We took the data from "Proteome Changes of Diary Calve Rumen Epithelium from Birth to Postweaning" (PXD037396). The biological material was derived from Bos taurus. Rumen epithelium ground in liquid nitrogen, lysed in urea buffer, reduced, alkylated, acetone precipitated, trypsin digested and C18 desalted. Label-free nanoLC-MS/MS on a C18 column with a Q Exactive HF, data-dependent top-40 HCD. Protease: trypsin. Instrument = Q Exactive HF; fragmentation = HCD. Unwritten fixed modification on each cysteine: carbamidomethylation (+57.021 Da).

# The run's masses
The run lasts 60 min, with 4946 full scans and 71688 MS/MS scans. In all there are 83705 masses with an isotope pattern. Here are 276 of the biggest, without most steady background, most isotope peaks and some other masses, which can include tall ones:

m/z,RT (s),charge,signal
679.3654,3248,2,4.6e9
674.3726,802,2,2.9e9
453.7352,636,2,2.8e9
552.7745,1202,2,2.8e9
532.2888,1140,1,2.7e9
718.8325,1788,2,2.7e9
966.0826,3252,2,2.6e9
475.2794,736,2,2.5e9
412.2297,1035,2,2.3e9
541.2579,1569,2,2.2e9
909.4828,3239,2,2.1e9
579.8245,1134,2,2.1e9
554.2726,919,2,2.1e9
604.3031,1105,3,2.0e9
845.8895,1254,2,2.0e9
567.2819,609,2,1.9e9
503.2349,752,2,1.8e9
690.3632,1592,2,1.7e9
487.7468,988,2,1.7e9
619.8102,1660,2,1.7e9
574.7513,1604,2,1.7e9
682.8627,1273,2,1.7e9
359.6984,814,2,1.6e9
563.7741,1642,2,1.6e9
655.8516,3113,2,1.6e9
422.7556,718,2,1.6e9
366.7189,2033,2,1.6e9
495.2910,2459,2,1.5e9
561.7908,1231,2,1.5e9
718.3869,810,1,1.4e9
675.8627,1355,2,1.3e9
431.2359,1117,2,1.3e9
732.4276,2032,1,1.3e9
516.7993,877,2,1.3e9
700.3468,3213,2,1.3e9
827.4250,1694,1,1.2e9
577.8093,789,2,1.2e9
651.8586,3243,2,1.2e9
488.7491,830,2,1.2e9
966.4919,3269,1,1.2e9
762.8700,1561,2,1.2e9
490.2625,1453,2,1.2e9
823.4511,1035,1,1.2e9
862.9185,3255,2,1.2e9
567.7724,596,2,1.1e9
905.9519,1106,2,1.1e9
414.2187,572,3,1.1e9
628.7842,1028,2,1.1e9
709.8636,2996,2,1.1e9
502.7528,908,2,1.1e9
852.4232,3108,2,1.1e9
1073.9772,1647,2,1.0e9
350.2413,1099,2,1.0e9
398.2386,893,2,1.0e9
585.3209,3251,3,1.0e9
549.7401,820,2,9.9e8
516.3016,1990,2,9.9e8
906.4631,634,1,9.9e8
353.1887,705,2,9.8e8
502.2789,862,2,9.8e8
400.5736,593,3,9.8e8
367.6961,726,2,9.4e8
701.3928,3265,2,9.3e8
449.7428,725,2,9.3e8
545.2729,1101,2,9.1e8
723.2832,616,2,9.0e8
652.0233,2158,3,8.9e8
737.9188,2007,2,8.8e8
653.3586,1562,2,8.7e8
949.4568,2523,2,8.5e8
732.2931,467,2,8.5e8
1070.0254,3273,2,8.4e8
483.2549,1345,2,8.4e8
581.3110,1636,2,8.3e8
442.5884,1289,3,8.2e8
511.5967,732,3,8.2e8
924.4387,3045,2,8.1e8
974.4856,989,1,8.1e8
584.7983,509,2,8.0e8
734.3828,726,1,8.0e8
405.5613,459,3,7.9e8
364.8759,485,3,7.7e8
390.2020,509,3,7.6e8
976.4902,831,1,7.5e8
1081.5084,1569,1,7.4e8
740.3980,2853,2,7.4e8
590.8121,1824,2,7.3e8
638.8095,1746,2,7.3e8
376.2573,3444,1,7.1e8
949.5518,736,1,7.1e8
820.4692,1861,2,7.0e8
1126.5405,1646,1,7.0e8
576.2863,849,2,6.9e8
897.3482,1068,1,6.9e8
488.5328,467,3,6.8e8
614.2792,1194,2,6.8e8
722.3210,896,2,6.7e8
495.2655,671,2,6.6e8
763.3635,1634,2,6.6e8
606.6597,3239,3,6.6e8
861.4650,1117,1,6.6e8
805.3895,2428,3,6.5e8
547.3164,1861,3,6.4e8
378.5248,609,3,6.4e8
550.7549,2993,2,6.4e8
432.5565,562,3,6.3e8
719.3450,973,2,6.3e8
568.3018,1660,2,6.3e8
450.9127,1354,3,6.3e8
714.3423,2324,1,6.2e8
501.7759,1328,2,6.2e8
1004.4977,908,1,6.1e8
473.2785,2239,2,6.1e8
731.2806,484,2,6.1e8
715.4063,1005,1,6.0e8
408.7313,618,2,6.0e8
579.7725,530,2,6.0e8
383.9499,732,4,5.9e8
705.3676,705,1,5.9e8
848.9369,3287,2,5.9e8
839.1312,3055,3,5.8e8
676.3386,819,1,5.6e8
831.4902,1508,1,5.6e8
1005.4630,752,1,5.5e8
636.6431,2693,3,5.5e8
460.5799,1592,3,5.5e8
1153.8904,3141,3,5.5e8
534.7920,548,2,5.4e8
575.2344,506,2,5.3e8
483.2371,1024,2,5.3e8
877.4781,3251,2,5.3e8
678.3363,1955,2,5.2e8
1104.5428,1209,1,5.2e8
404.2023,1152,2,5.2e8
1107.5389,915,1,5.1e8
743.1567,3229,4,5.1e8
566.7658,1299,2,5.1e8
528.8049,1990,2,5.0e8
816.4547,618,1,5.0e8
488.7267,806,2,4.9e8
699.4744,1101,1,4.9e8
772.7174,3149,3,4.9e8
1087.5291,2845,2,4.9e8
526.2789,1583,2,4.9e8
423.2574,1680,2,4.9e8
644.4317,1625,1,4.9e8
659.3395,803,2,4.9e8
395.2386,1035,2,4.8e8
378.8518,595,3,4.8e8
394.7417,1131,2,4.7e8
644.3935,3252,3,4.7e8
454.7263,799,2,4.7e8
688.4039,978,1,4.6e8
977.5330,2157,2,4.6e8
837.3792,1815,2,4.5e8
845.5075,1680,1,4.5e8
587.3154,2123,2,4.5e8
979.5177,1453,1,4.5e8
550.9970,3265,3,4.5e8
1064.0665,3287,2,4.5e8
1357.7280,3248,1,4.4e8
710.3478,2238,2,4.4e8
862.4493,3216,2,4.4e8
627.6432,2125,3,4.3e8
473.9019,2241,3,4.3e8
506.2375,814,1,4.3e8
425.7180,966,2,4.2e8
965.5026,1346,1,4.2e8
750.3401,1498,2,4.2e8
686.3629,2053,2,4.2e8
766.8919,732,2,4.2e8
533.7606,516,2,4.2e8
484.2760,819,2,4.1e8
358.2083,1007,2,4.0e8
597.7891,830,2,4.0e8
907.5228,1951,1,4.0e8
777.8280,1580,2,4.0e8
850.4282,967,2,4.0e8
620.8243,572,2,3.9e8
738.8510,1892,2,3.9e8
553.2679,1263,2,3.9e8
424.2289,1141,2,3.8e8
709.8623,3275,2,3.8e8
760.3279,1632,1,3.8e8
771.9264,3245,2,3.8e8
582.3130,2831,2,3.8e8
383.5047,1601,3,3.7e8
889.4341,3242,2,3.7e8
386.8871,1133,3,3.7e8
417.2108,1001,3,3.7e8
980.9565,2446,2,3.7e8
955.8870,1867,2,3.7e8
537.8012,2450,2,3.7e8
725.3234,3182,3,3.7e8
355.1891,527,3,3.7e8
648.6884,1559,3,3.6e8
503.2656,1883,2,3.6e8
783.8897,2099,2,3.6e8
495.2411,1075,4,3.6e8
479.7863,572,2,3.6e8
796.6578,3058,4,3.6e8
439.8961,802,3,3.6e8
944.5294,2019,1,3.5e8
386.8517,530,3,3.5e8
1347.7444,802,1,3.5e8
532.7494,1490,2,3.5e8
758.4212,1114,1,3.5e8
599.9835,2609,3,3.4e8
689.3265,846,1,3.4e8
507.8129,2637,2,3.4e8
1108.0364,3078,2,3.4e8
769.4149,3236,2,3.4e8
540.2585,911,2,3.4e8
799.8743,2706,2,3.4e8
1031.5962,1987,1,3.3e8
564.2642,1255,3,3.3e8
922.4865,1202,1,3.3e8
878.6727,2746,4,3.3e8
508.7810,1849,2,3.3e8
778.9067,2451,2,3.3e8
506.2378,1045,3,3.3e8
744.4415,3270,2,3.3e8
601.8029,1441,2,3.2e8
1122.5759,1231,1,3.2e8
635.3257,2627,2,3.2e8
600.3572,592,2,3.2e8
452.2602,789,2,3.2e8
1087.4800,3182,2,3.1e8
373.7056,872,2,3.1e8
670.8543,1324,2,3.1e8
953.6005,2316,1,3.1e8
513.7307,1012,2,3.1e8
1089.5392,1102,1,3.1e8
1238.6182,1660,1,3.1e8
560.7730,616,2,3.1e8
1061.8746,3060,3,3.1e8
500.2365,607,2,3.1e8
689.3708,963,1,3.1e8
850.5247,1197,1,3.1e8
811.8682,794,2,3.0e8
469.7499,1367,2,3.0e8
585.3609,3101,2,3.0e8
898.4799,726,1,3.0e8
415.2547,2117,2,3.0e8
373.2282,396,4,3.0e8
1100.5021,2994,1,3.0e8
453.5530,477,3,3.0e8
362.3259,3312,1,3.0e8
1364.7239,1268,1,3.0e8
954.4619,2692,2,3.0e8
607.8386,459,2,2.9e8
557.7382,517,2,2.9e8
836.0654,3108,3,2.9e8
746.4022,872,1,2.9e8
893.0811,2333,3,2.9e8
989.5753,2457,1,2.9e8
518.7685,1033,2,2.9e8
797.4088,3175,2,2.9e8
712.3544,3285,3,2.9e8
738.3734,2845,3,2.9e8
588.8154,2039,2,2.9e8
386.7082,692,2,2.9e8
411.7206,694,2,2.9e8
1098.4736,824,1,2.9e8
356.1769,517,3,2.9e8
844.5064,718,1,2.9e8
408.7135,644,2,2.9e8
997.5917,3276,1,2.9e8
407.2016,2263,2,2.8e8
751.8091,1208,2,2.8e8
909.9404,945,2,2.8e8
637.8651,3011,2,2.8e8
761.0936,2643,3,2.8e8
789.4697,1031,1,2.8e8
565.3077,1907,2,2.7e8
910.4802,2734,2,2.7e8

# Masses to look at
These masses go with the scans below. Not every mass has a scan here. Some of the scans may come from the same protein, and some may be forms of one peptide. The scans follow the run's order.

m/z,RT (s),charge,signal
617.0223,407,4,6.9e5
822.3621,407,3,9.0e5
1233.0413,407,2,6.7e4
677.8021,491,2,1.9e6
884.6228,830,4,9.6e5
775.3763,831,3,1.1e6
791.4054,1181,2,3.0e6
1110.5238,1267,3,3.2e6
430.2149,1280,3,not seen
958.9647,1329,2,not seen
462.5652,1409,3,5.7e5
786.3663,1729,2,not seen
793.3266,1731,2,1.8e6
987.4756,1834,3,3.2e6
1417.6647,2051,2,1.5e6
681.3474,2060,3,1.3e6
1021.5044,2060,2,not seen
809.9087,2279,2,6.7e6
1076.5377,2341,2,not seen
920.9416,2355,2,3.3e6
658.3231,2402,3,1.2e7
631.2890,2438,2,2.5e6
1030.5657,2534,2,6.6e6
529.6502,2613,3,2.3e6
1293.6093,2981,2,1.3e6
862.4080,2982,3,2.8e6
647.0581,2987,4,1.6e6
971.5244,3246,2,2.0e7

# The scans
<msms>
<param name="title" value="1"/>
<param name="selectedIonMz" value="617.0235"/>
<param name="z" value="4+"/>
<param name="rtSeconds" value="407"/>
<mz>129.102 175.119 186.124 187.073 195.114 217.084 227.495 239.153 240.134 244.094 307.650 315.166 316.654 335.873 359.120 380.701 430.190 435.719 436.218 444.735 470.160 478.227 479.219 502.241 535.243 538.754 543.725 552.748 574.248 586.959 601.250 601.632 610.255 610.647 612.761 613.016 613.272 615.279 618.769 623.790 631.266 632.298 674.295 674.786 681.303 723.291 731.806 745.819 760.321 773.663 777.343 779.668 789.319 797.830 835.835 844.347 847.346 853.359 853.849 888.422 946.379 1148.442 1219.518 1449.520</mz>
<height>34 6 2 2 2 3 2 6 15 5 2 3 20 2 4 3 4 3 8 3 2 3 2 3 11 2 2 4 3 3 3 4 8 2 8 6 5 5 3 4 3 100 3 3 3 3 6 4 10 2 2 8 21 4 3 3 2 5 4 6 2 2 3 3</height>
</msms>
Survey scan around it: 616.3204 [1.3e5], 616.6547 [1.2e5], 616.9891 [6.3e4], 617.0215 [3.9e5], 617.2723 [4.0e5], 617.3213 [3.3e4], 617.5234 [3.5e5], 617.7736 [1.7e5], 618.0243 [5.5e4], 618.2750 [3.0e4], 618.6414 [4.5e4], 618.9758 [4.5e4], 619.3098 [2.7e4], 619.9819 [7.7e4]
Candidates:
  KGEDGSGEKSEDQDDQKPGSSER 0.99
Interpreted peaks: 175.12 is y(1); 478.23 is y(4); 535.24 is y(5); 632.30 is y(6); 316.65 is y(6)^2+; 380.70 is y(7)^2+; 444.74 is y(8)^2+; 502.24 is y(9)^2+; 623.79 is y(11)^2+; 681.30 is y(12)^2+; 745.82 is y(13)^2+; 779.67 is y(22)^3+; 186.12 is b(2); 315.17 is b(3); 430.19 is b(4); 574.25 is b(6); 631.27 is b(7); 760.32 is b(8); 888.42 is b(9); 552.75 is b(11)^2+; 1219.52 is b(12); 610.26 is b(12)^2+; 674.30 is b(13)^2+; 731.81 is b(14)^2+; 789.32 is b(15)^2+; 853.36 is b(16)^2+; 615.28 is y(6)-NH3; 307.65 is y(6)-H2O^2+; 435.72 is y(8)-H2O^2+; 436.22 is y(8)-NH3^2+; 479.22 is b(10)-H2O^2+; 601.25 is b(12)-H2O^2+; 723.29 is b(14)-NH3^2+; 844.35 is b(16)-H2O^2+; 612.76 is parent-NH3^4+; 187.07 is int(GE); 217.08 is int(SE); 244.09 is int(DQ); 359.12 is int(DQD); 613.02 is parent-NH3^4+ isotope; 613.27 is parent-NH3^4+ 2nd isotope

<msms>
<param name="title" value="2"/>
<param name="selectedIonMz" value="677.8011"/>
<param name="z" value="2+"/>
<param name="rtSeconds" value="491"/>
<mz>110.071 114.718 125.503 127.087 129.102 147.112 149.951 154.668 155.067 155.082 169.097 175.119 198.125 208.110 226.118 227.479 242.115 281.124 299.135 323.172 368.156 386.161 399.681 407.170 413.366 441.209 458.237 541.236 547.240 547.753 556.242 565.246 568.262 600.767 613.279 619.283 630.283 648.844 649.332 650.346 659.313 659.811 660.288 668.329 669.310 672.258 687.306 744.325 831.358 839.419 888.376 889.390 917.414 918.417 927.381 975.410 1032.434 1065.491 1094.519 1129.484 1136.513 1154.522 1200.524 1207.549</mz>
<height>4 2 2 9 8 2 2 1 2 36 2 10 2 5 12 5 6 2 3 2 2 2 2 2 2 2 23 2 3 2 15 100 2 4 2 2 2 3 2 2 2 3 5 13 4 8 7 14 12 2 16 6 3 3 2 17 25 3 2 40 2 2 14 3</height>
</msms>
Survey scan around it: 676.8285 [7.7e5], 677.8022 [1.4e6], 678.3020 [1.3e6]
Candidates:
  GPAPGSGSGGGDGPER 0.99
Interpreted peaks: 175.12 is y(1); 458.24 is y(4); 630.28 is y(6); 687.31 is y(7); 744.33 is y(8); 831.36 is y(9); 888.38 is y(10); 975.41 is y(11); 1032.43 is y(12); 1129.48 is y(13); 565.25 is y(13)^2+; 1200.52 is y(14); 600.77 is y(14)^2+; 155.08 is b(2); 226.12 is b(3); 323.17 is b(4); 441.21 is y(4)-NH3; 556.24 is y(5)-NH3; 208.11 is b(3)-H2O; 127.09 is a(2); 198.13 is a(3); 169.10 is int(PA); 242.12 is int(PGS); 299.14 is int(PGSG)

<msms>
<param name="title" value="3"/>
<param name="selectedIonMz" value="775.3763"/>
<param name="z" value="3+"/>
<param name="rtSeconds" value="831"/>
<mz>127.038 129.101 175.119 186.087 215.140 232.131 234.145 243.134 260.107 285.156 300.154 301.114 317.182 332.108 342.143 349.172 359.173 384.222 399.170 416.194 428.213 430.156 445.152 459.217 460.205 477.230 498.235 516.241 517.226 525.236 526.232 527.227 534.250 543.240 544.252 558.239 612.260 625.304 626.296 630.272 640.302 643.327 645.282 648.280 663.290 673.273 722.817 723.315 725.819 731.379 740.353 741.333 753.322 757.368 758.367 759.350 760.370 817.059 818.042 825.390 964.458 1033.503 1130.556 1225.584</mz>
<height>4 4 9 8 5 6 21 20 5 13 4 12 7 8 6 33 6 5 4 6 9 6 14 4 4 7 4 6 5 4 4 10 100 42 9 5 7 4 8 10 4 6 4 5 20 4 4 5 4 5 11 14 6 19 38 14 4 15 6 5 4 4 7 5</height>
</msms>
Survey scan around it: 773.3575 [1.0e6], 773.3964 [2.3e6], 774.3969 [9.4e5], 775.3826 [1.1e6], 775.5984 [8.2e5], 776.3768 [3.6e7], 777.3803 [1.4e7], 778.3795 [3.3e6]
Candidates:
  KGDQGGPPPQACPSTAGETPSGVK isolated at M+1 0.50
Interpreted peaks: 1130.56 is y(12); 640.30 is b(7); 1033.50 is b(11); 129.10 is y(1)-H2O; 757.37 is y(8)-NH3; 525.24 is b(6)-H2O; 526.23 is b(6)-NH3; 758.37 is y(8)-NH3 isotope

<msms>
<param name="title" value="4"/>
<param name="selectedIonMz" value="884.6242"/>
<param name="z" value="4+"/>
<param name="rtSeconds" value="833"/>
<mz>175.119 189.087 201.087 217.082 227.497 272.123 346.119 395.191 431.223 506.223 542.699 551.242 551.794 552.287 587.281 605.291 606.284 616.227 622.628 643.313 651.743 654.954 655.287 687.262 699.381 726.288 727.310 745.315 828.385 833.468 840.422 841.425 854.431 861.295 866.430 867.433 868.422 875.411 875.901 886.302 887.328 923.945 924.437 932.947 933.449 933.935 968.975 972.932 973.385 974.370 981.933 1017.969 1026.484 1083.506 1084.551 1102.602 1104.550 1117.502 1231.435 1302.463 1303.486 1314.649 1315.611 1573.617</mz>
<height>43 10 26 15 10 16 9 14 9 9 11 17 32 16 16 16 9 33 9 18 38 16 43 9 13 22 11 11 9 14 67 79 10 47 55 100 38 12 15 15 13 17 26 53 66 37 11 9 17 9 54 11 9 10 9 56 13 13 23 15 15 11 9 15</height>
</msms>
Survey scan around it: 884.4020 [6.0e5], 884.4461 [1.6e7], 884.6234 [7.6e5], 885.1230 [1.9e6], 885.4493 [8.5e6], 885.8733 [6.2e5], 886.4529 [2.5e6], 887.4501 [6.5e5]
Candidates:
  ASEHTEACSEEAAEAPPEASS(+79.97)PDPGDSKEDVKK 0.60
  ASEHTEACSEEAAEAPPEAS(+79.97)SPDPGDSKEDVKK 0.30
Interpreted peaks (top candidate): 833.47 is y(7); 551.79 is y(10)^2+; 1314.65 is y(12); 981.93 is y(18)^2+; 654.95 is y(18)^3+; 1117.50 is y(21)^2+; 745.32 is y(21)^3+; 726.29 is b(7); 973.39 is b(9); 1231.44 is b(11); 616.23 is b(11)^2+; 1302.46 is b(12); 651.74 is b(12)^2+; 687.26 is b(13)^2+; 1573.62 is b(15); 1084.55 is y(10)-H2O; 932.95 is y(18)-H3PO4^2+; 972.93 is y(18)-H2O^2+; 542.70 is b(10)-H2O^2+; 272.12 is int(EAA); 395.19 is int(EAPP); 933.45 is y(18)-H3PO4^2+ isotope

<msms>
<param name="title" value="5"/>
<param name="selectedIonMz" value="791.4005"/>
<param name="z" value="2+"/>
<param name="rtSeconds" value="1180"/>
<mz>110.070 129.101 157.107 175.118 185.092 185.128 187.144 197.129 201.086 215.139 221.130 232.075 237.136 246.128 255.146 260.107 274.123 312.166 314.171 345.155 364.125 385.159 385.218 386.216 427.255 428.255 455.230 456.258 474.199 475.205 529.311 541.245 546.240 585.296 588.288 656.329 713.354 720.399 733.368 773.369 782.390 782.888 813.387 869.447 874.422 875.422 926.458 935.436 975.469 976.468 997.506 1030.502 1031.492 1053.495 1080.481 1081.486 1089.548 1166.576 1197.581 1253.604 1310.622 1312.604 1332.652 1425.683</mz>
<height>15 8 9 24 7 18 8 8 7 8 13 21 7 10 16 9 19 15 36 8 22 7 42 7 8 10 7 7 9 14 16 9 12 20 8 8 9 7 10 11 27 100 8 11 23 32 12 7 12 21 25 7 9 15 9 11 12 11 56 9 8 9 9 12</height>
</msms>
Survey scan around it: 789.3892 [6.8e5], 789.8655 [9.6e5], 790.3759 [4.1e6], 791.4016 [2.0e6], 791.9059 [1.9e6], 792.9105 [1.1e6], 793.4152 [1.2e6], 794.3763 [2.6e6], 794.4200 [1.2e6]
Candidates:
  RLDAEAGPGGELSGPR 0.99
Interpreted peaks: 175.12 is y(1); 529.31 is y(5); 869.45 is y(9); 926.46 is y(10); 997.51 is y(11); 1197.58 is y(13); 1312.60 is y(14); 1425.68 is y(15); 385.22 is b(3); 456.26 is b(4); 585.30 is b(5); 656.33 is b(6); 713.35 is b(7); 1053.50 is b(11); 1166.58 is b(12); 1253.60 is b(13); 1310.62 is b(14); 157.11 is y(1)-H2O; 255.15 is y(2)-NH3; 312.17 is y(3)-NH3; 455.23 is y(10)-NH3^2+; 782.39 is parent-H2O^2+; 782.89 is parent-NH3^2+; 201.09 is int(AE)

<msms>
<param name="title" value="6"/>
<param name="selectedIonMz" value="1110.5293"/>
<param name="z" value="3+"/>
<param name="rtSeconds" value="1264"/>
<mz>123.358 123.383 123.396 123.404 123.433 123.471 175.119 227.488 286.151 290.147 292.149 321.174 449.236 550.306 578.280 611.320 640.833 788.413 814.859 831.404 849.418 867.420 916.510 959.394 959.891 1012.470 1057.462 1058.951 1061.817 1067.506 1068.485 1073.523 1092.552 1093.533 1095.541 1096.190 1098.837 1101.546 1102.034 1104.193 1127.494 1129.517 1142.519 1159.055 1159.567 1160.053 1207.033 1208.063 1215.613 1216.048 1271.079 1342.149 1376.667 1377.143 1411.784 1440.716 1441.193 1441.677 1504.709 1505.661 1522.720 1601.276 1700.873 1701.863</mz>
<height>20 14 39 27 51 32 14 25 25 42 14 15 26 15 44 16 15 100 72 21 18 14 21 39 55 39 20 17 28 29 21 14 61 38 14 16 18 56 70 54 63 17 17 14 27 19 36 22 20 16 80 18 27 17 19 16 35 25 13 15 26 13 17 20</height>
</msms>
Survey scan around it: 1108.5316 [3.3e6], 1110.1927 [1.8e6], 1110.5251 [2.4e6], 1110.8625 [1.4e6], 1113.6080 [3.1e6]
Candidates:
  REPVEQTGDDERTDCEPVGLEKPIEQSSK isolated at M+1 0.90
Interpreted peaks: 321.17 is y(3); 449.24 is y(4); 578.28 is y(5); 788.41 is y(7); 916.51 is y(8); 1411.78 is y(13); 1700.87 is y(15); 1101.55 is y(19)^2+; 1159.06 is y(20)^2+; 286.15 is b(2); 611.32 is b(5); 1012.47 is b(9); 1127.49 is b(10); 814.86 is b(14)^2+; 959.39 is b(16)^2+; 1057.46 is b(18)^2+; 1142.52 is b(20)^2+; 1207.03 is b(21)^2+; 1271.08 is b(22)^2+; 1504.71 is b(26)^2+; 1092.55 is y(19)-H2O^2+; 1208.06 is y(21)-NH3^2+; 1104.19 is parent-H2O^3+; 959.89 is b(16)^2+ isotope; 1701.86 is y(15) isotope

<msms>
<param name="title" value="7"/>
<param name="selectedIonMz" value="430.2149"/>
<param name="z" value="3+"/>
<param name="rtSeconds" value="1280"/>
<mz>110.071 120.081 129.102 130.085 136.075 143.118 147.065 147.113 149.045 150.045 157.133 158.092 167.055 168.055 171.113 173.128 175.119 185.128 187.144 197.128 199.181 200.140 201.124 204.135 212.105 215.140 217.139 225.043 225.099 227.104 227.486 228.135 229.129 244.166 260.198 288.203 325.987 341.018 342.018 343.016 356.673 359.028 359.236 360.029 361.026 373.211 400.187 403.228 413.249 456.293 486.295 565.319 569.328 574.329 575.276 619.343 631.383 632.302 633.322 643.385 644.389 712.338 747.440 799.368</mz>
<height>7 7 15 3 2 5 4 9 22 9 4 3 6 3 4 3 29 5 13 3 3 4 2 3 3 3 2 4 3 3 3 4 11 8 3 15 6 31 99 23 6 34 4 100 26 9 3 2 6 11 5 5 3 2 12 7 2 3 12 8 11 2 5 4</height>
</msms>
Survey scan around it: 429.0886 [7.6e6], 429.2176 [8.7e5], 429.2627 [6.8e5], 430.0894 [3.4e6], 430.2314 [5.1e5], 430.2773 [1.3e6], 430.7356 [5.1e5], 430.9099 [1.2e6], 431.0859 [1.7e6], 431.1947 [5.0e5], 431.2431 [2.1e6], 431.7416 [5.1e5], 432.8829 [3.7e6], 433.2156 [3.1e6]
Candidates:
  QTFLSHGDDLR 0.90
Interpreted peaks: 175.12 is y(1); 288.20 is y(2); 403.23 is y(3); 575.28 is y(5); 712.34 is y(6); 356.67 is y(6)^2+; 799.37 is y(7); 400.19 is y(7)^2+; 158.09 is y(1)-NH3; 212.11 is b(2)-H2O; 110.07 is immonium H; 120.08 is immonium F
Further peaks fit a co-eluting peptide: GGIM(+15.99)LPEK, 2+, precursor 430.73. Ions: 147.11 is y(1); 228.14 is b(3); 373.21 is y(3); 486.30 is y(4); 633.32 is y(5)

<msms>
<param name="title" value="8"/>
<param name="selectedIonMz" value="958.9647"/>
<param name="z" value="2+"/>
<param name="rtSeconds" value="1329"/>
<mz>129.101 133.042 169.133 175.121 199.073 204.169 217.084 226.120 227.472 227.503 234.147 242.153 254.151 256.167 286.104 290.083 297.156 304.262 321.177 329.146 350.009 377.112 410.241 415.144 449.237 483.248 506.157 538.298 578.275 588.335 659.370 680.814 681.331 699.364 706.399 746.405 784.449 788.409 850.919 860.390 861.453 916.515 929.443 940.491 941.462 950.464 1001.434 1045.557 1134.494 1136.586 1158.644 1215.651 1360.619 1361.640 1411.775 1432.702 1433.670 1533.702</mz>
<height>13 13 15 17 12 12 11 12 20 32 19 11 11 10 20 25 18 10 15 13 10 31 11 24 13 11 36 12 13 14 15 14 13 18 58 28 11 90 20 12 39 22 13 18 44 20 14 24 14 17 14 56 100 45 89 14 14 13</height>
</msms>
Candidates:
  TDCEPVGLEKPIEQSSK 0.99
Interpreted peaks: 234.15 is y(2); 321.18 is y(3); 449.24 is y(4); 578.28 is y(5); 788.41 is y(7); 916.52 is y(8); 1045.56 is y(9); 1158.64 is y(10); 1215.65 is y(11); 1411.78 is y(13); 706.40 is y(13)^2+; 850.92 is y(15)^2+; 217.08 is b(2); 377.11 is b(3); 506.16 is b(4); 1001.43 is b(9); 129.10 is y(1)-H2O; 199.07 is b(2)-H2O; 950.46 is parent-NH3^2+; 254.15 is int(PVG); 290.08 is int(CE); 133.04 is immonium C(cam)

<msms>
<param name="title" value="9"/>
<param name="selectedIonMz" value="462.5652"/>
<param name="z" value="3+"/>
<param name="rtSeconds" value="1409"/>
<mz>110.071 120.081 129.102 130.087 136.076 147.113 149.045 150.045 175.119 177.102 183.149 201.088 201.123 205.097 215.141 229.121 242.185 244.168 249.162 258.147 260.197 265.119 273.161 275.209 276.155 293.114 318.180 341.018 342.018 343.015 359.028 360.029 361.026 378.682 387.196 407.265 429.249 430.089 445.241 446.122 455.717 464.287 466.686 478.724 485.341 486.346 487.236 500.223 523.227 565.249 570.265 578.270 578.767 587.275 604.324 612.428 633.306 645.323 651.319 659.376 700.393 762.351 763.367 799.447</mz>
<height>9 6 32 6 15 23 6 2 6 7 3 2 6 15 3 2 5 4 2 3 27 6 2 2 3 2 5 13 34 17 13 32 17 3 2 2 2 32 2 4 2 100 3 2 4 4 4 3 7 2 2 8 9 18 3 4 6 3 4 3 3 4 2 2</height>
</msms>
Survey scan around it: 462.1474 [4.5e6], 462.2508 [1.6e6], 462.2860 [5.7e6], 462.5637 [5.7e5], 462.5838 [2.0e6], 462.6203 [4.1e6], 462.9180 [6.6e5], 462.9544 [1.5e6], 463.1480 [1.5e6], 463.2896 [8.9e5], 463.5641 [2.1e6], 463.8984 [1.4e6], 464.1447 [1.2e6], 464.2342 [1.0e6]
Candidates: unassigned

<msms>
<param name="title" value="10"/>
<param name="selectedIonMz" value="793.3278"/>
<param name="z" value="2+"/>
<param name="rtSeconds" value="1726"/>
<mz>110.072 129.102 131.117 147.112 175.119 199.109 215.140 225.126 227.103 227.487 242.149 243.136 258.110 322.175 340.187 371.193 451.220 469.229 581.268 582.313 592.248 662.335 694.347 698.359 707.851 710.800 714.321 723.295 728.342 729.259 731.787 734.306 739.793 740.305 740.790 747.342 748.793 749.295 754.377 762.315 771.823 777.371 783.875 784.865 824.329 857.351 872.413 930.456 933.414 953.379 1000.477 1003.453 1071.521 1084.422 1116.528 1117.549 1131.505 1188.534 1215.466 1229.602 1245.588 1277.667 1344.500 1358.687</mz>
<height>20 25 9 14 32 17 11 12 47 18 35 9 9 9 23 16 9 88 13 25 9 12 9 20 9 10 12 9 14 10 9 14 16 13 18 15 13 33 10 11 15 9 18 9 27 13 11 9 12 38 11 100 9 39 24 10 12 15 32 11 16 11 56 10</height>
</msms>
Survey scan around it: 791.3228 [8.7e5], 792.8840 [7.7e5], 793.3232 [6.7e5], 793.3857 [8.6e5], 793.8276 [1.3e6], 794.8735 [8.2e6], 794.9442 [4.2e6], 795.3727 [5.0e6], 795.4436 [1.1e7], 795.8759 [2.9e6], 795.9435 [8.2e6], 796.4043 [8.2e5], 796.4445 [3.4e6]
Candidates:
  LQEMMETMCQER 0.99
Interpreted peaks: 175.12 is y(1); 592.25 is y(4); 723.30 is y(5); 824.33 is y(6); 953.38 is y(7); 1084.42 is y(8); 1215.47 is y(9); 1344.50 is y(10); 242.15 is b(2); 371.19 is b(3); 762.32 is b(6); 225.13 is b(2)-NH3

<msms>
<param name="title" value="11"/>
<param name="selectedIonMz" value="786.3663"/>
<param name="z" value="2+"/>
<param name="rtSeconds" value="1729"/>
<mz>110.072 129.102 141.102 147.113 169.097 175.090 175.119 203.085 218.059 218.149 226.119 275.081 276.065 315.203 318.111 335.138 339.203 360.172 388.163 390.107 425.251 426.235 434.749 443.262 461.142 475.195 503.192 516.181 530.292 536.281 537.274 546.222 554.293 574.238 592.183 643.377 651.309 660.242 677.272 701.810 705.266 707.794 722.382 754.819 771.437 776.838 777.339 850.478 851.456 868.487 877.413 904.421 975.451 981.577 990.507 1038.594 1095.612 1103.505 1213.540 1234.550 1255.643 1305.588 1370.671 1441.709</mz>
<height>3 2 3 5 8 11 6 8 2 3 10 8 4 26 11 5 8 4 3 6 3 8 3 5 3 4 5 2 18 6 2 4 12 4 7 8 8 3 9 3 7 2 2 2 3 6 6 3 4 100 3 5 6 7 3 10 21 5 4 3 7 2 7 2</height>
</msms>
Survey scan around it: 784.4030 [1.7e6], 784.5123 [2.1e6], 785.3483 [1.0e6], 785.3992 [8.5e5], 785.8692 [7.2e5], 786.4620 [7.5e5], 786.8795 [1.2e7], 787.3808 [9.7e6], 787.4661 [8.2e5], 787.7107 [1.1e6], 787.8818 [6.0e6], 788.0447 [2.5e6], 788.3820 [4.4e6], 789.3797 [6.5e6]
Candidates: unknown

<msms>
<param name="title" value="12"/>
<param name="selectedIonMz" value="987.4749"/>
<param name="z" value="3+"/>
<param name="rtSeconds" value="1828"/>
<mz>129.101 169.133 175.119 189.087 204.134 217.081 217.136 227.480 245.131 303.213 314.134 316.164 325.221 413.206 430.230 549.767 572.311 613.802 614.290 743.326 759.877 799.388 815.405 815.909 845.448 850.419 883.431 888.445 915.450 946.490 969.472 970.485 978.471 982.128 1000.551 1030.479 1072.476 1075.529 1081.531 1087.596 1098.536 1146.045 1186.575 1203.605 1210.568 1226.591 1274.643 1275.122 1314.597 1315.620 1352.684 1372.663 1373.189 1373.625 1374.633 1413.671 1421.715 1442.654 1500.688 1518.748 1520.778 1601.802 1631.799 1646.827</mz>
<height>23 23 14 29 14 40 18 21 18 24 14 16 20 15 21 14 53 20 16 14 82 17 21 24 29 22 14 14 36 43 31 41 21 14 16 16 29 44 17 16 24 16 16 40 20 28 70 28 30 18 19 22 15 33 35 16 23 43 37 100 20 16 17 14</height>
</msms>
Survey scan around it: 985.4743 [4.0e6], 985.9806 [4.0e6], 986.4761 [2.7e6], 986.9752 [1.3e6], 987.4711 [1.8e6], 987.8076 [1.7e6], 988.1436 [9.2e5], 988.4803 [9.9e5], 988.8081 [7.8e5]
Candidates:
  SEPVKEEGSELEQPFAQETSSVGPDRK 0.99
Interpreted peaks: 303.21 is y(2); 572.31 is y(5); 845.45 is y(8); 946.49 is y(9); 1075.53 is y(10); 1203.61 is y(11); 1274.64 is y(12); 1421.72 is y(13); 1518.75 is y(14); 759.88 is y(14)^2+; 1646.83 is y(15); 888.45 is y(16)^2+; 1081.53 is y(20)^2+; 1146.05 is y(21)^2+; 1210.57 is y(22)^2+; 1372.66 is y(25)^2+; 915.45 is y(25)^3+; 217.08 is b(2); 314.13 is b(3); 413.21 is b(4); 799.39 is b(7); 1072.48 is b(10); 1314.60 is b(12); 1442.65 is b(13); 129.10 is y(1)-H2O; 1186.58 is y(11)-NH3; 815.41 is y(15)-NH3^2+; 1315.62 is y(24)-NH3^2+; 189.09 is a(2); 316.16 is int(PFA); 325.22 is int(PVK); 815.91 is y(15)-NH3^2+ isotope

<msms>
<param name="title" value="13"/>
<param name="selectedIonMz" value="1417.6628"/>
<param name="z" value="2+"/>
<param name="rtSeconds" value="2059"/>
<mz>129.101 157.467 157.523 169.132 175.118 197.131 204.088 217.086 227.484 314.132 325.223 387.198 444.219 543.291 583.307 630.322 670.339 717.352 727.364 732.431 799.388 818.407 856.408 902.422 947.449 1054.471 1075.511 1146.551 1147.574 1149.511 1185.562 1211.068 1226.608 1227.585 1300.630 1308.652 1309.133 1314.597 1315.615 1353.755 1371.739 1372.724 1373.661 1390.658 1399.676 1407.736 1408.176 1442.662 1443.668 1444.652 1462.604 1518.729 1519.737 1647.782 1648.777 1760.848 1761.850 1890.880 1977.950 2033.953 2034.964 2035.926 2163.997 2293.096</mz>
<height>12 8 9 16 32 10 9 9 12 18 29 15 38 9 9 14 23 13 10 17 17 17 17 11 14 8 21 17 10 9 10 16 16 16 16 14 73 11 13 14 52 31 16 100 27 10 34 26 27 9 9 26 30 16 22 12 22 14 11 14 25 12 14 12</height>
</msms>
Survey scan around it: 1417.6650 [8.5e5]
Candidates:
  SEPVKEEGSELEQPFAQETSSVGPDR isolated at M+2 0.99
Interpreted peaks: 175.12 is y(1); 387.20 is y(3); 444.22 is y(4); 543.29 is y(5); 630.32 is y(6); 717.35 is y(7); 818.41 is y(8); 947.45 is y(9); 1075.51 is y(10); 1146.55 is y(11); 1390.66 is y(13); 1518.73 is y(14); 1647.78 is y(15); 1760.85 is y(16); 2033.95 is y(19); 217.09 is b(2); 314.13 is b(3); 670.34 is b(6); 799.39 is b(7); 856.41 is b(8); 1185.56 is b(11); 1314.60 is b(12); 1442.66 is b(13); 1054.47 is b(10)-H2O; 1408.18 is parent-NH3^2+; 169.13 is int(PV-CO); 197.13 is int(PV); 325.22 is int(PVK); 583.31 is int(PVKEE); 1443.67 is b(13) isotope; 1519.74 is y(14) isotope; 1648.78 is y(15) isotope; 1761.85 is y(16) isotope; 2034.96 is y(19) isotope

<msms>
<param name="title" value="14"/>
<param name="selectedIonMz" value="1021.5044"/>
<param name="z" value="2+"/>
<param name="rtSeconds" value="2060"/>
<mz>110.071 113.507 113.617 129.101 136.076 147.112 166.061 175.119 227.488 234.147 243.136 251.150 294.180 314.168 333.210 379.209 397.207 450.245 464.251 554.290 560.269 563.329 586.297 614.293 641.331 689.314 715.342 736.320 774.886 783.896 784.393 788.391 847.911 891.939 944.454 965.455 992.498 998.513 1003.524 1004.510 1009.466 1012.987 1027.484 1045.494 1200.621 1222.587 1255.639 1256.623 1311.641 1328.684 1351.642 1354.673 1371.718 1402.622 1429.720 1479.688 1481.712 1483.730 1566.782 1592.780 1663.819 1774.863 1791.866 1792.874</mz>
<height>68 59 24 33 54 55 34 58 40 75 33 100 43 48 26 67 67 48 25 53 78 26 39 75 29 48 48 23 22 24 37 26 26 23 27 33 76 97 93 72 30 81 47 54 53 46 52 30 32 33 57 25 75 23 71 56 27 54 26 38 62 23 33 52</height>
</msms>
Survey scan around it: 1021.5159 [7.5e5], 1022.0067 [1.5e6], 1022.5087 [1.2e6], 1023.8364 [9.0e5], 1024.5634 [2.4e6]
Candidates:
  LHQALQETEPNYQALMR 0.99
Interpreted peaks: 175.12 is y(1); 992.50 is y(8); 1222.59 is y(10); 1351.64 is y(11); 1479.69 is y(12); 1592.78 is y(13); 1663.82 is y(14); 1791.87 is y(15); 251.15 is b(2); 379.21 is b(3); 450.25 is b(4); 563.33 is b(5); 1012.99 is parent-NH3^2+; 110.07 is immonium H; 136.08 is immonium Y; 1792.87 is y(15) isotope

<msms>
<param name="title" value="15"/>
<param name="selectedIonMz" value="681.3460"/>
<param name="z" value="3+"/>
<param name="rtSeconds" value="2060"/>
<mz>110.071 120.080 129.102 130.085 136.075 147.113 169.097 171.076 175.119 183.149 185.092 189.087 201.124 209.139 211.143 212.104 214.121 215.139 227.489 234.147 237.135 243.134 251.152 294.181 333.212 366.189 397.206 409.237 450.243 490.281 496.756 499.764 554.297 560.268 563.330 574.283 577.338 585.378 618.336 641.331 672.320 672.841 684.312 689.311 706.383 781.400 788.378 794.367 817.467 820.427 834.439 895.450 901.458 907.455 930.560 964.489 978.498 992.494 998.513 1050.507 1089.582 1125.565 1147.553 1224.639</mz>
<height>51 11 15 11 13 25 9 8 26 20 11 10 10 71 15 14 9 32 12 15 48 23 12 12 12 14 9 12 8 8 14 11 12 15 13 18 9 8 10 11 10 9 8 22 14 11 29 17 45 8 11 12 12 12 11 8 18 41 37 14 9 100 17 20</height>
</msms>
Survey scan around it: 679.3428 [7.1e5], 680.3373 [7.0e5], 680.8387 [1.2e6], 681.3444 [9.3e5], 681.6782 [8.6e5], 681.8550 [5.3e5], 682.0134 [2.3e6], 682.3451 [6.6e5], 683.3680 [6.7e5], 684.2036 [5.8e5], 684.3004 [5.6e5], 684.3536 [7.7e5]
Same neutral mass as scan 14, at another charge and at about the same time. The peaks in common include that scan's b(2), b(4), b(5), y(1) and y(8).
Candidates:
  LHQALQETEPNYQALMR 0.99
Interpreted peaks: 175.12 is y(1); 490.28 is y(4); 618.34 is y(5); 781.40 is y(6); 895.45 is y(7); 992.49 is y(8); 496.76 is y(8)^2+; 251.15 is b(2); 450.24 is b(4); 563.33 is b(5); 820.43 is b(7); 1050.51 is b(9); 1147.55 is b(10); 574.28 is b(10)^2+; 237.14 is y(4)-NH3^2+; 788.38 is y(13)-NH3^2+; 110.07 is immonium H; 136.08 is immonium Y

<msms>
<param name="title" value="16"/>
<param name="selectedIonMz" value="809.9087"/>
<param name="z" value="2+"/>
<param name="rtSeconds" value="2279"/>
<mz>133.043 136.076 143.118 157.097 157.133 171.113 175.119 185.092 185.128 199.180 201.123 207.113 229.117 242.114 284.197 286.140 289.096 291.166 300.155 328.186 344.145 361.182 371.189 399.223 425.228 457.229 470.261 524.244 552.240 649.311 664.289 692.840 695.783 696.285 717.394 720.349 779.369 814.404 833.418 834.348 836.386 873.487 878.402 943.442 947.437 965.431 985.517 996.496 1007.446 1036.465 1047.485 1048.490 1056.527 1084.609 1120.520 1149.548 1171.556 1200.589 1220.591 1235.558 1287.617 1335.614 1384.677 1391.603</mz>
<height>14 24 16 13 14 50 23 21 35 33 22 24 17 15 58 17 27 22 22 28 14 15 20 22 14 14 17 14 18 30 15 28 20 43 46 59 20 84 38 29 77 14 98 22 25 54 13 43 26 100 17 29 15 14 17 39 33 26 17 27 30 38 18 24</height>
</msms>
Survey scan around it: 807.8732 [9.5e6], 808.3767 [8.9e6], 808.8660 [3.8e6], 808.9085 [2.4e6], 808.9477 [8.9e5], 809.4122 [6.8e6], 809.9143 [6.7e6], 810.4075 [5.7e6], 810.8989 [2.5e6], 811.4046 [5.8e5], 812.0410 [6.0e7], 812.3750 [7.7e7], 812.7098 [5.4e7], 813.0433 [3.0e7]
Candidates:
  LAVDALAEGGPEAYSR 0.99
Interpreted peaks: 175.12 is y(1); 779.37 is y(7); 836.39 is y(8); 965.43 is y(9); 1036.47 is y(10); 1149.55 is y(11); 1220.59 is y(12); 1335.61 is y(13); 185.13 is b(2); 284.20 is b(3); 399.22 is b(4); 470.26 is b(5); 157.13 is a(2); 286.14 is int(AVD); 300.16 is int(DAL); 371.19 is int(DALA); 136.08 is immonium Y
Further peaks fit a co-eluting peptide: YAPSGFYIASGDVSGK, 2+, precursor 809.89. Ions: 291.17 is y(3); 649.31 is y(7); 720.35 is y(8); 996.50 is y(10); 1200.59 is y(12); 1287.62 is y(13); 1384.68 is y(14)

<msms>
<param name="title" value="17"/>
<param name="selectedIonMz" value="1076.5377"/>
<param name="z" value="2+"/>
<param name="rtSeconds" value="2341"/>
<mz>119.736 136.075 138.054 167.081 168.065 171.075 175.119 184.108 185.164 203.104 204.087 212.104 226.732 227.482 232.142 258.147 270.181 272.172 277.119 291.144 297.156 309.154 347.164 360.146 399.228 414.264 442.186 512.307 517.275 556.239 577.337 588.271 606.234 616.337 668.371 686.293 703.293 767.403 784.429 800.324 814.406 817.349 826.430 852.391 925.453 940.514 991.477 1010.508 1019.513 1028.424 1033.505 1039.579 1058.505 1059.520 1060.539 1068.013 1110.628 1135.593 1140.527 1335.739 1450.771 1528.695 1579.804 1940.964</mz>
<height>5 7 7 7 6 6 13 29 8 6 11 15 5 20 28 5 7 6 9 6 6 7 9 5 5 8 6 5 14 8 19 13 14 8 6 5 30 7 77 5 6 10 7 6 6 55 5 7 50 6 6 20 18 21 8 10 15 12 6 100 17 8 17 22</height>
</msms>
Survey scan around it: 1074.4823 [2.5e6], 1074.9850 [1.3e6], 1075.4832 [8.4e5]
Candidates:
  NPPTYEDPQAVGVPAVAVDGR 0.99
Interpreted peaks: 175.12 is y(1); 232.14 is y(2); 347.16 is y(3); 517.28 is y(5); 616.34 is y(6); 784.43 is y(8); 940.51 is y(10); 1039.58 is y(11); 1110.63 is y(12); 1335.74 is y(14); 668.37 is y(14)^2+; 1450.77 is y(15); 1579.80 is y(16); 1940.96 is y(19); 1019.51 is y(20)^2+; 212.10 is b(2); 309.15 is b(3); 817.35 is b(7); 767.40 is y(8)-NH3; 1010.51 is y(20)-H2O^2+; 291.14 is b(3)-H2O; 556.24 is b(5)-NH3; 800.32 is b(7)-NH3; 184.11 is a(2); 1068.01 is parent-NH3^2+; 270.18 is int(VAV); 297.16 is int(PQA); 703.29 is int(PPTYED); 136.08 is immonium Y

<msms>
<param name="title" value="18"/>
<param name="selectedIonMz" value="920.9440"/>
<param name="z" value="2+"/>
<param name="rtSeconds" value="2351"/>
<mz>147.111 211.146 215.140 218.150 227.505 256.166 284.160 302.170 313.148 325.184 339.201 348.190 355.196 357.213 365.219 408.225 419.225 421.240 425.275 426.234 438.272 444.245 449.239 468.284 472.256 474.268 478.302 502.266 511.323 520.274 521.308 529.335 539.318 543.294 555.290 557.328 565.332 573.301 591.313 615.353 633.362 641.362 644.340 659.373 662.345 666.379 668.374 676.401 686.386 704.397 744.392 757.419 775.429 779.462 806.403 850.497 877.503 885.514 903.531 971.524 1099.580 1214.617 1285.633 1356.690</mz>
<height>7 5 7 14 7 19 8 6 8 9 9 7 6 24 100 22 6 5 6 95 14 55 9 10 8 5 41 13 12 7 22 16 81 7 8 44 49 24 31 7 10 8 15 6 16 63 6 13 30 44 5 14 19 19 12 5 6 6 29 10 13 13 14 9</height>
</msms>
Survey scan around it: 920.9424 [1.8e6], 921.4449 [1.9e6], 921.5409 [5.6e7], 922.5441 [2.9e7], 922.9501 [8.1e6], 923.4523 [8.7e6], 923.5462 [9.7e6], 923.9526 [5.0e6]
Candidates:
  YSYAAADGAGAVENLAAAR 0.90
Interpreted peaks: 615.35 is y(6); 744.39 is y(7); 971.52 is y(10); 1099.58 is y(12); 1214.62 is y(13); 1285.63 is y(14); 1356.69 is y(15); 449.24 is y(9)-NH3^2+

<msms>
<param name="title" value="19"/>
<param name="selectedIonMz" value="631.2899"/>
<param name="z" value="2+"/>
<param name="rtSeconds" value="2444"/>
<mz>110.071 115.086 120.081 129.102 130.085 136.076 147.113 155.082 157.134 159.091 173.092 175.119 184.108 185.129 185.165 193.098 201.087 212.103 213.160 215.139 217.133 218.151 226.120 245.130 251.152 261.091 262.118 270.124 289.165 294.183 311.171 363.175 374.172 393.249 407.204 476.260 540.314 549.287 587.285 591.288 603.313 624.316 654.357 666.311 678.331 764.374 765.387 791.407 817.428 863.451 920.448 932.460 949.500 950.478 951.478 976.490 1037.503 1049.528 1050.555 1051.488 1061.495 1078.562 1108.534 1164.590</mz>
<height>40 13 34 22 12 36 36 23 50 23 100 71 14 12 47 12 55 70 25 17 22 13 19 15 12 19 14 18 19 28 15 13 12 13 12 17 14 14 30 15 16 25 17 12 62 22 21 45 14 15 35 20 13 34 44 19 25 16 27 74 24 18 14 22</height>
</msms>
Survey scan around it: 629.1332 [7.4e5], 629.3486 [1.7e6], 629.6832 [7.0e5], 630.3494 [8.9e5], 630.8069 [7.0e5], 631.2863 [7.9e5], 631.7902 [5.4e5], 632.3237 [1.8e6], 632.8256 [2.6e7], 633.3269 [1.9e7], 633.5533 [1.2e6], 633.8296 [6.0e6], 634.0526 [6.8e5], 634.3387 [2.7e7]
Candidates:
  AEEDYNFVFK 0.99
Interpreted peaks: 147.11 is y(1); 294.18 is y(2); 393.25 is y(3); 540.31 is y(4); 654.36 is y(5); 817.43 is y(6); 932.46 is y(7); 1061.50 is y(8); 201.09 is b(2); 129.10 is y(1)-H2O; 130.09 is y(1)-NH3; 173.09 is a(2); 120.08 is immonium F; 136.08 is immonium Y

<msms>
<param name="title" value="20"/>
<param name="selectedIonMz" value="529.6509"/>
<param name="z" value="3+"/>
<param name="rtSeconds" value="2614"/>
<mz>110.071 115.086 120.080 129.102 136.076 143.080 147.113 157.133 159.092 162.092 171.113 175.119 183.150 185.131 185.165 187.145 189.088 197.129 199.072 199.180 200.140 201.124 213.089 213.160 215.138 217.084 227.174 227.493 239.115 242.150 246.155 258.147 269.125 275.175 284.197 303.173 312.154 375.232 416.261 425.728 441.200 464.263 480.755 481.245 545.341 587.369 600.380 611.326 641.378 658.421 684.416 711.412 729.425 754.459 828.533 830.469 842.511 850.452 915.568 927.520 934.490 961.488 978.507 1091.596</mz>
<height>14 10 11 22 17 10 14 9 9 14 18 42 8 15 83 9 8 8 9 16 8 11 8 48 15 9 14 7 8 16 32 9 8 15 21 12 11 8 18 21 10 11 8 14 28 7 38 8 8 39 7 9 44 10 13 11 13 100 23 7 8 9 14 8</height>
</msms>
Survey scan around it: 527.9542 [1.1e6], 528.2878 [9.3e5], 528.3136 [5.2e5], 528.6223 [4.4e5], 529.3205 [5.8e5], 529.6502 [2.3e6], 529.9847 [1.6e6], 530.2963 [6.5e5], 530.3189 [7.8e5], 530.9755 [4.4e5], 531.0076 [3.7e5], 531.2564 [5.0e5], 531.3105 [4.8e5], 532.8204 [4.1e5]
Candidates:
  IVVALLQPAAHLDAR 0.99
Interpreted peaks: 175.12 is y(1); 246.16 is y(2); 611.33 is y(5); 850.45 is y(8); 425.73 is y(8)^2+; 978.51 is y(9); 1091.60 is y(10); 213.16 is b(2); 961.49 is y(9)-NH3; 480.76 is y(9)-H2O^2+; 481.25 is y(9)-NH3^2+; 185.17 is a(2); 284.20 is int(VAL); 110.07 is immonium H

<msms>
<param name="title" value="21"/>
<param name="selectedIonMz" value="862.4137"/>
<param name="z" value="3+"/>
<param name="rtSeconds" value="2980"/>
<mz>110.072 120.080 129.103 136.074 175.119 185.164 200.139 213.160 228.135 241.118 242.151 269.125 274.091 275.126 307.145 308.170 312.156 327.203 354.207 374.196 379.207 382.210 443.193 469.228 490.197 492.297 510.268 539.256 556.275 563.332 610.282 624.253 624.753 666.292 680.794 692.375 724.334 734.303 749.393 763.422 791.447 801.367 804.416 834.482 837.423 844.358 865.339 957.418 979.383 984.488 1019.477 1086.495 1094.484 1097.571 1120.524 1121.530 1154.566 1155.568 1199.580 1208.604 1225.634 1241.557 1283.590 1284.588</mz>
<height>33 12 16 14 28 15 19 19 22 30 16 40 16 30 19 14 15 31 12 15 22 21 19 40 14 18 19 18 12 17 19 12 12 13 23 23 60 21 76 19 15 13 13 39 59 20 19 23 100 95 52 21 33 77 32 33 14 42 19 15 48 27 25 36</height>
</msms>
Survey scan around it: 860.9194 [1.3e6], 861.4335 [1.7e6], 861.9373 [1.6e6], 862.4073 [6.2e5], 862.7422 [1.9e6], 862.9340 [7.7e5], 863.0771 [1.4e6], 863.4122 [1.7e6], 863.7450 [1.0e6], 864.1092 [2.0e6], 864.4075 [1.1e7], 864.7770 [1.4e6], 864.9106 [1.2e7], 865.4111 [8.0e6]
Candidates:
  HHVMNDMNPGNLQLFINAYNSR 0.99
Interpreted peaks: 175.12 is y(1); 539.26 is y(4); 724.33 is y(6); 837.42 is y(7); 984.49 is y(8); 1097.57 is y(9); 1225.63 is y(10); 275.13 is b(2); 374.20 is b(3); 734.30 is b(6); 865.34 is b(7); 979.38 is b(8); 490.20 is b(8)^2+; 624.25 is b(11)^2+; 680.79 is b(12)^2+; 801.37 is b(14)^2+; 1208.60 is y(10)-NH3; 269.13 is int(NPG); 382.21 is int(PGNL); 510.27 is int(PGNLQ); 110.07 is immonium H; 120.08 is immonium F; 136.07 is immonium Y; 624.75 is b(11)^2+ isotope

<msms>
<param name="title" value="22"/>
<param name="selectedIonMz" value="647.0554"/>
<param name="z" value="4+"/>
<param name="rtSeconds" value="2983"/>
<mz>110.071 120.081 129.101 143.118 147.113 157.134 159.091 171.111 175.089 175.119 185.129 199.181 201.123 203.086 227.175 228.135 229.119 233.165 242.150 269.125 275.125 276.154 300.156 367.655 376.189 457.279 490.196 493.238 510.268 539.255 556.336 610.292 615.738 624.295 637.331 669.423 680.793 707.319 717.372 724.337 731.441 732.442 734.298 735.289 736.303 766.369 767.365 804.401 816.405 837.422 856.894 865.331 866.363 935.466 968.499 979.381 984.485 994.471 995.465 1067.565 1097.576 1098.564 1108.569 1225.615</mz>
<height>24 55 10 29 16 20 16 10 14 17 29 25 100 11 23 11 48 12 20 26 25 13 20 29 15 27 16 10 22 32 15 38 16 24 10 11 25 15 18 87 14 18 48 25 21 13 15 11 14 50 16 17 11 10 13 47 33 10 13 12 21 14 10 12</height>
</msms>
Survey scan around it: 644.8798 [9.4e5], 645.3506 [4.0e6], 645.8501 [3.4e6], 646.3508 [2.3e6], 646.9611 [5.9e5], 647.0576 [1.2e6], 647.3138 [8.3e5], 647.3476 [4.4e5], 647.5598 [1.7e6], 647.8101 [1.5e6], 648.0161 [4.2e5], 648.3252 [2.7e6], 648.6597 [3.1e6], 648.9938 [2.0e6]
The same neutral mass as scan 21, at another charge and at about the same time. Recurring here: scan 21's b(12)^2+, y(1), y(4), y(6), y(7), y(8), y(9) and y(10).
Candidates:
  HHVMNDMNPGNLQLFINAYNSR 0.99
Interpreted peaks: 175.12 is y(1); 376.19 is y(3); 539.26 is y(4); 610.29 is y(5); 724.34 is y(6); 837.42 is y(7); 984.49 is y(8); 1097.58 is y(9); 1225.62 is y(10); 275.13 is b(2); 734.30 is b(6); 367.66 is b(6)^2+; 865.33 is b(7); 979.38 is b(8); 490.20 is b(8)^2+; 680.79 is b(12)^2+; 707.32 is y(6)-NH3; 615.74 is b(11)-NH3^2+; 736.30 is b(13)-NH3^2+; 228.14 is int(NL); 242.15 is int(LQ); 269.13 is int(NPG); 510.27 is int(PGNLQ); 110.07 is immonium H; 120.08 is immonium F

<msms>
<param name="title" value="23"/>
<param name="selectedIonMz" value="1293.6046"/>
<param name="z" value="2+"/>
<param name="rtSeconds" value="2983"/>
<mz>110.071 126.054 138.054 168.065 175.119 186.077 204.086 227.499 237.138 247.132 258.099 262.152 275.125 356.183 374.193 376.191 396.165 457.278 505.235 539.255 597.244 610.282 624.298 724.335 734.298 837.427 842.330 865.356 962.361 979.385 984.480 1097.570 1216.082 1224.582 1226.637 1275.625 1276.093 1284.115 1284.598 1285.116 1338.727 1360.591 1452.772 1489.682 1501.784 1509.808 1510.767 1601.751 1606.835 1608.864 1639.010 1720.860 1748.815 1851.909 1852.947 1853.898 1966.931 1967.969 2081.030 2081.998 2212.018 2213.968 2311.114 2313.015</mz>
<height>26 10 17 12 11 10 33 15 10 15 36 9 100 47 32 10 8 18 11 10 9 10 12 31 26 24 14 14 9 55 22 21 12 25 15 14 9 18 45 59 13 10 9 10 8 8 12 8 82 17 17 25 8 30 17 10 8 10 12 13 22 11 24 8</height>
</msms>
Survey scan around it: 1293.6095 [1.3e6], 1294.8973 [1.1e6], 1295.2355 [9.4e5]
Candidates:
  HHVMNDMNPGNLQLFINAYNSR isolated at M+1 0.99
Interpreted peaks: 175.12 is y(1); 262.15 is y(2); 376.19 is y(3); 539.26 is y(4); 724.34 is y(6); 837.43 is y(7); 984.48 is y(8); 1097.57 is y(9); 1338.73 is y(11); 1452.77 is y(12); 1509.81 is y(13); 1606.84 is y(14); 1720.86 is y(15); 1851.91 is y(16); 1966.93 is y(17); 2212.02 is y(19); 2311.11 is y(20); 1224.58 is y(21)^2+; 275.13 is b(2); 374.19 is b(3); 505.24 is b(4); 734.30 is b(6); 865.36 is b(7); 979.39 is b(8); 1360.59 is b(12); 1601.75 is b(14); 1748.82 is b(15); 1216.08 is y(21)-NH3^2+; 356.18 is b(3)-H2O; 962.36 is b(8)-NH3; 247.13 is a(2); 1284.12 is parent-H2O^2+; 1284.60 is parent-NH3^2+; 110.07 is immonium H

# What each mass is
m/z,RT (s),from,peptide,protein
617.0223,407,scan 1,KGEDGSGEKSEDQDDQKPGSSER,SAFB
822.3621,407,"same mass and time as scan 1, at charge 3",KGEDGSGEKSEDQDDQKPGSSER,SAFB
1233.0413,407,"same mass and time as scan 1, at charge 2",KGEDGSGEKSEDQDDQKPGSSER,SAFB
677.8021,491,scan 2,GPAPGSGSGGGDGPER,FAM83H
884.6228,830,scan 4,ASEHTEACSEEAAEAPPEASS(+79.97)PDPGDSKEDVKK (site uncertain),SAFB
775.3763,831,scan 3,KGDQGGPPPQACPSTAGETPSGVK isolated at M+1 (uncertain),"EIF2B4, if the peptide is right"
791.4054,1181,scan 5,RLDAEAGPGGELSGPR,FAM83H
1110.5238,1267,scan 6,REPVEQTGDDERTDCEPVGLEKPIEQSSK isolated at M+1,a variant or close relative of SAFB
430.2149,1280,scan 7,QTFLSHGDDLR,FAM83H
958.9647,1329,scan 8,TDCEPVGLEKPIEQSSK,a variant or close relative of SAFB
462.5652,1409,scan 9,unknown,-
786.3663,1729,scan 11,unknown,-
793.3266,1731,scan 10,LQEMMETMCQER,OSGEP
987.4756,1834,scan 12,SEPVKEEGSELEQPFAQETSSVGPDRK,SAFB
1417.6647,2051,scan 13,SEPVKEEGSELEQPFAQETSSVGPDR isolated at M+2,SAFB
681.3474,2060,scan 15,LHQALQETEPNYQALMR,ANXA9
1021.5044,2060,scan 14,LHQALQETEPNYQALMR,ANXA9
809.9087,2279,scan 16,LAVDALAEGGPEAYSR,FAM83H
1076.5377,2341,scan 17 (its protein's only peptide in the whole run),NPPTYEDPQAVGVPAVAVDGR,TOM1L2 (rests on one peptide)
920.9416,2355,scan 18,YSYAAADGAGAVENLAAAR,FAM83H
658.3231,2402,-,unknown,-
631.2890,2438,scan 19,AEEDYNFVFK,RAB25
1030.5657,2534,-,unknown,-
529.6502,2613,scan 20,IVVALLQPAAHLDAR,ANXA9
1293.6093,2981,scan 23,HHVMNDMNPGNLQLFINAYNSR isolated at M+1,a variant or close relative of NDRG1
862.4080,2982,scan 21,HHVMNDMNPGNLQLFINAYNSR,a variant or close relative of NDRG1
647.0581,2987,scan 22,HHVMNDMNPGNLQLFINAYNSR,a variant or close relative of NDRG1
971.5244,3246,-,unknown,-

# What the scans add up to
- Scans 1, 4, 6, 8, 12 and 13: 6 peptides of Scaffold attachment factor B (SAFB, A0AAF6DM79) or of its close relatives.
- Scans 2, 5, 7, 16 and 18: 5 peptides of Family with sequence similarity 83 member H (FAM83H, A0A3Q1M4P9). These scans cover residues 221-236, 570-585, 601-619, 624-634 and 832-847 of its 1372 residues.
- Scans 14, 15 and 20: 2 peptides of Annexin A9 (ANXA9, Q3ZC08). These scans cover residues 106-120 and 279-295 of its 345 residues.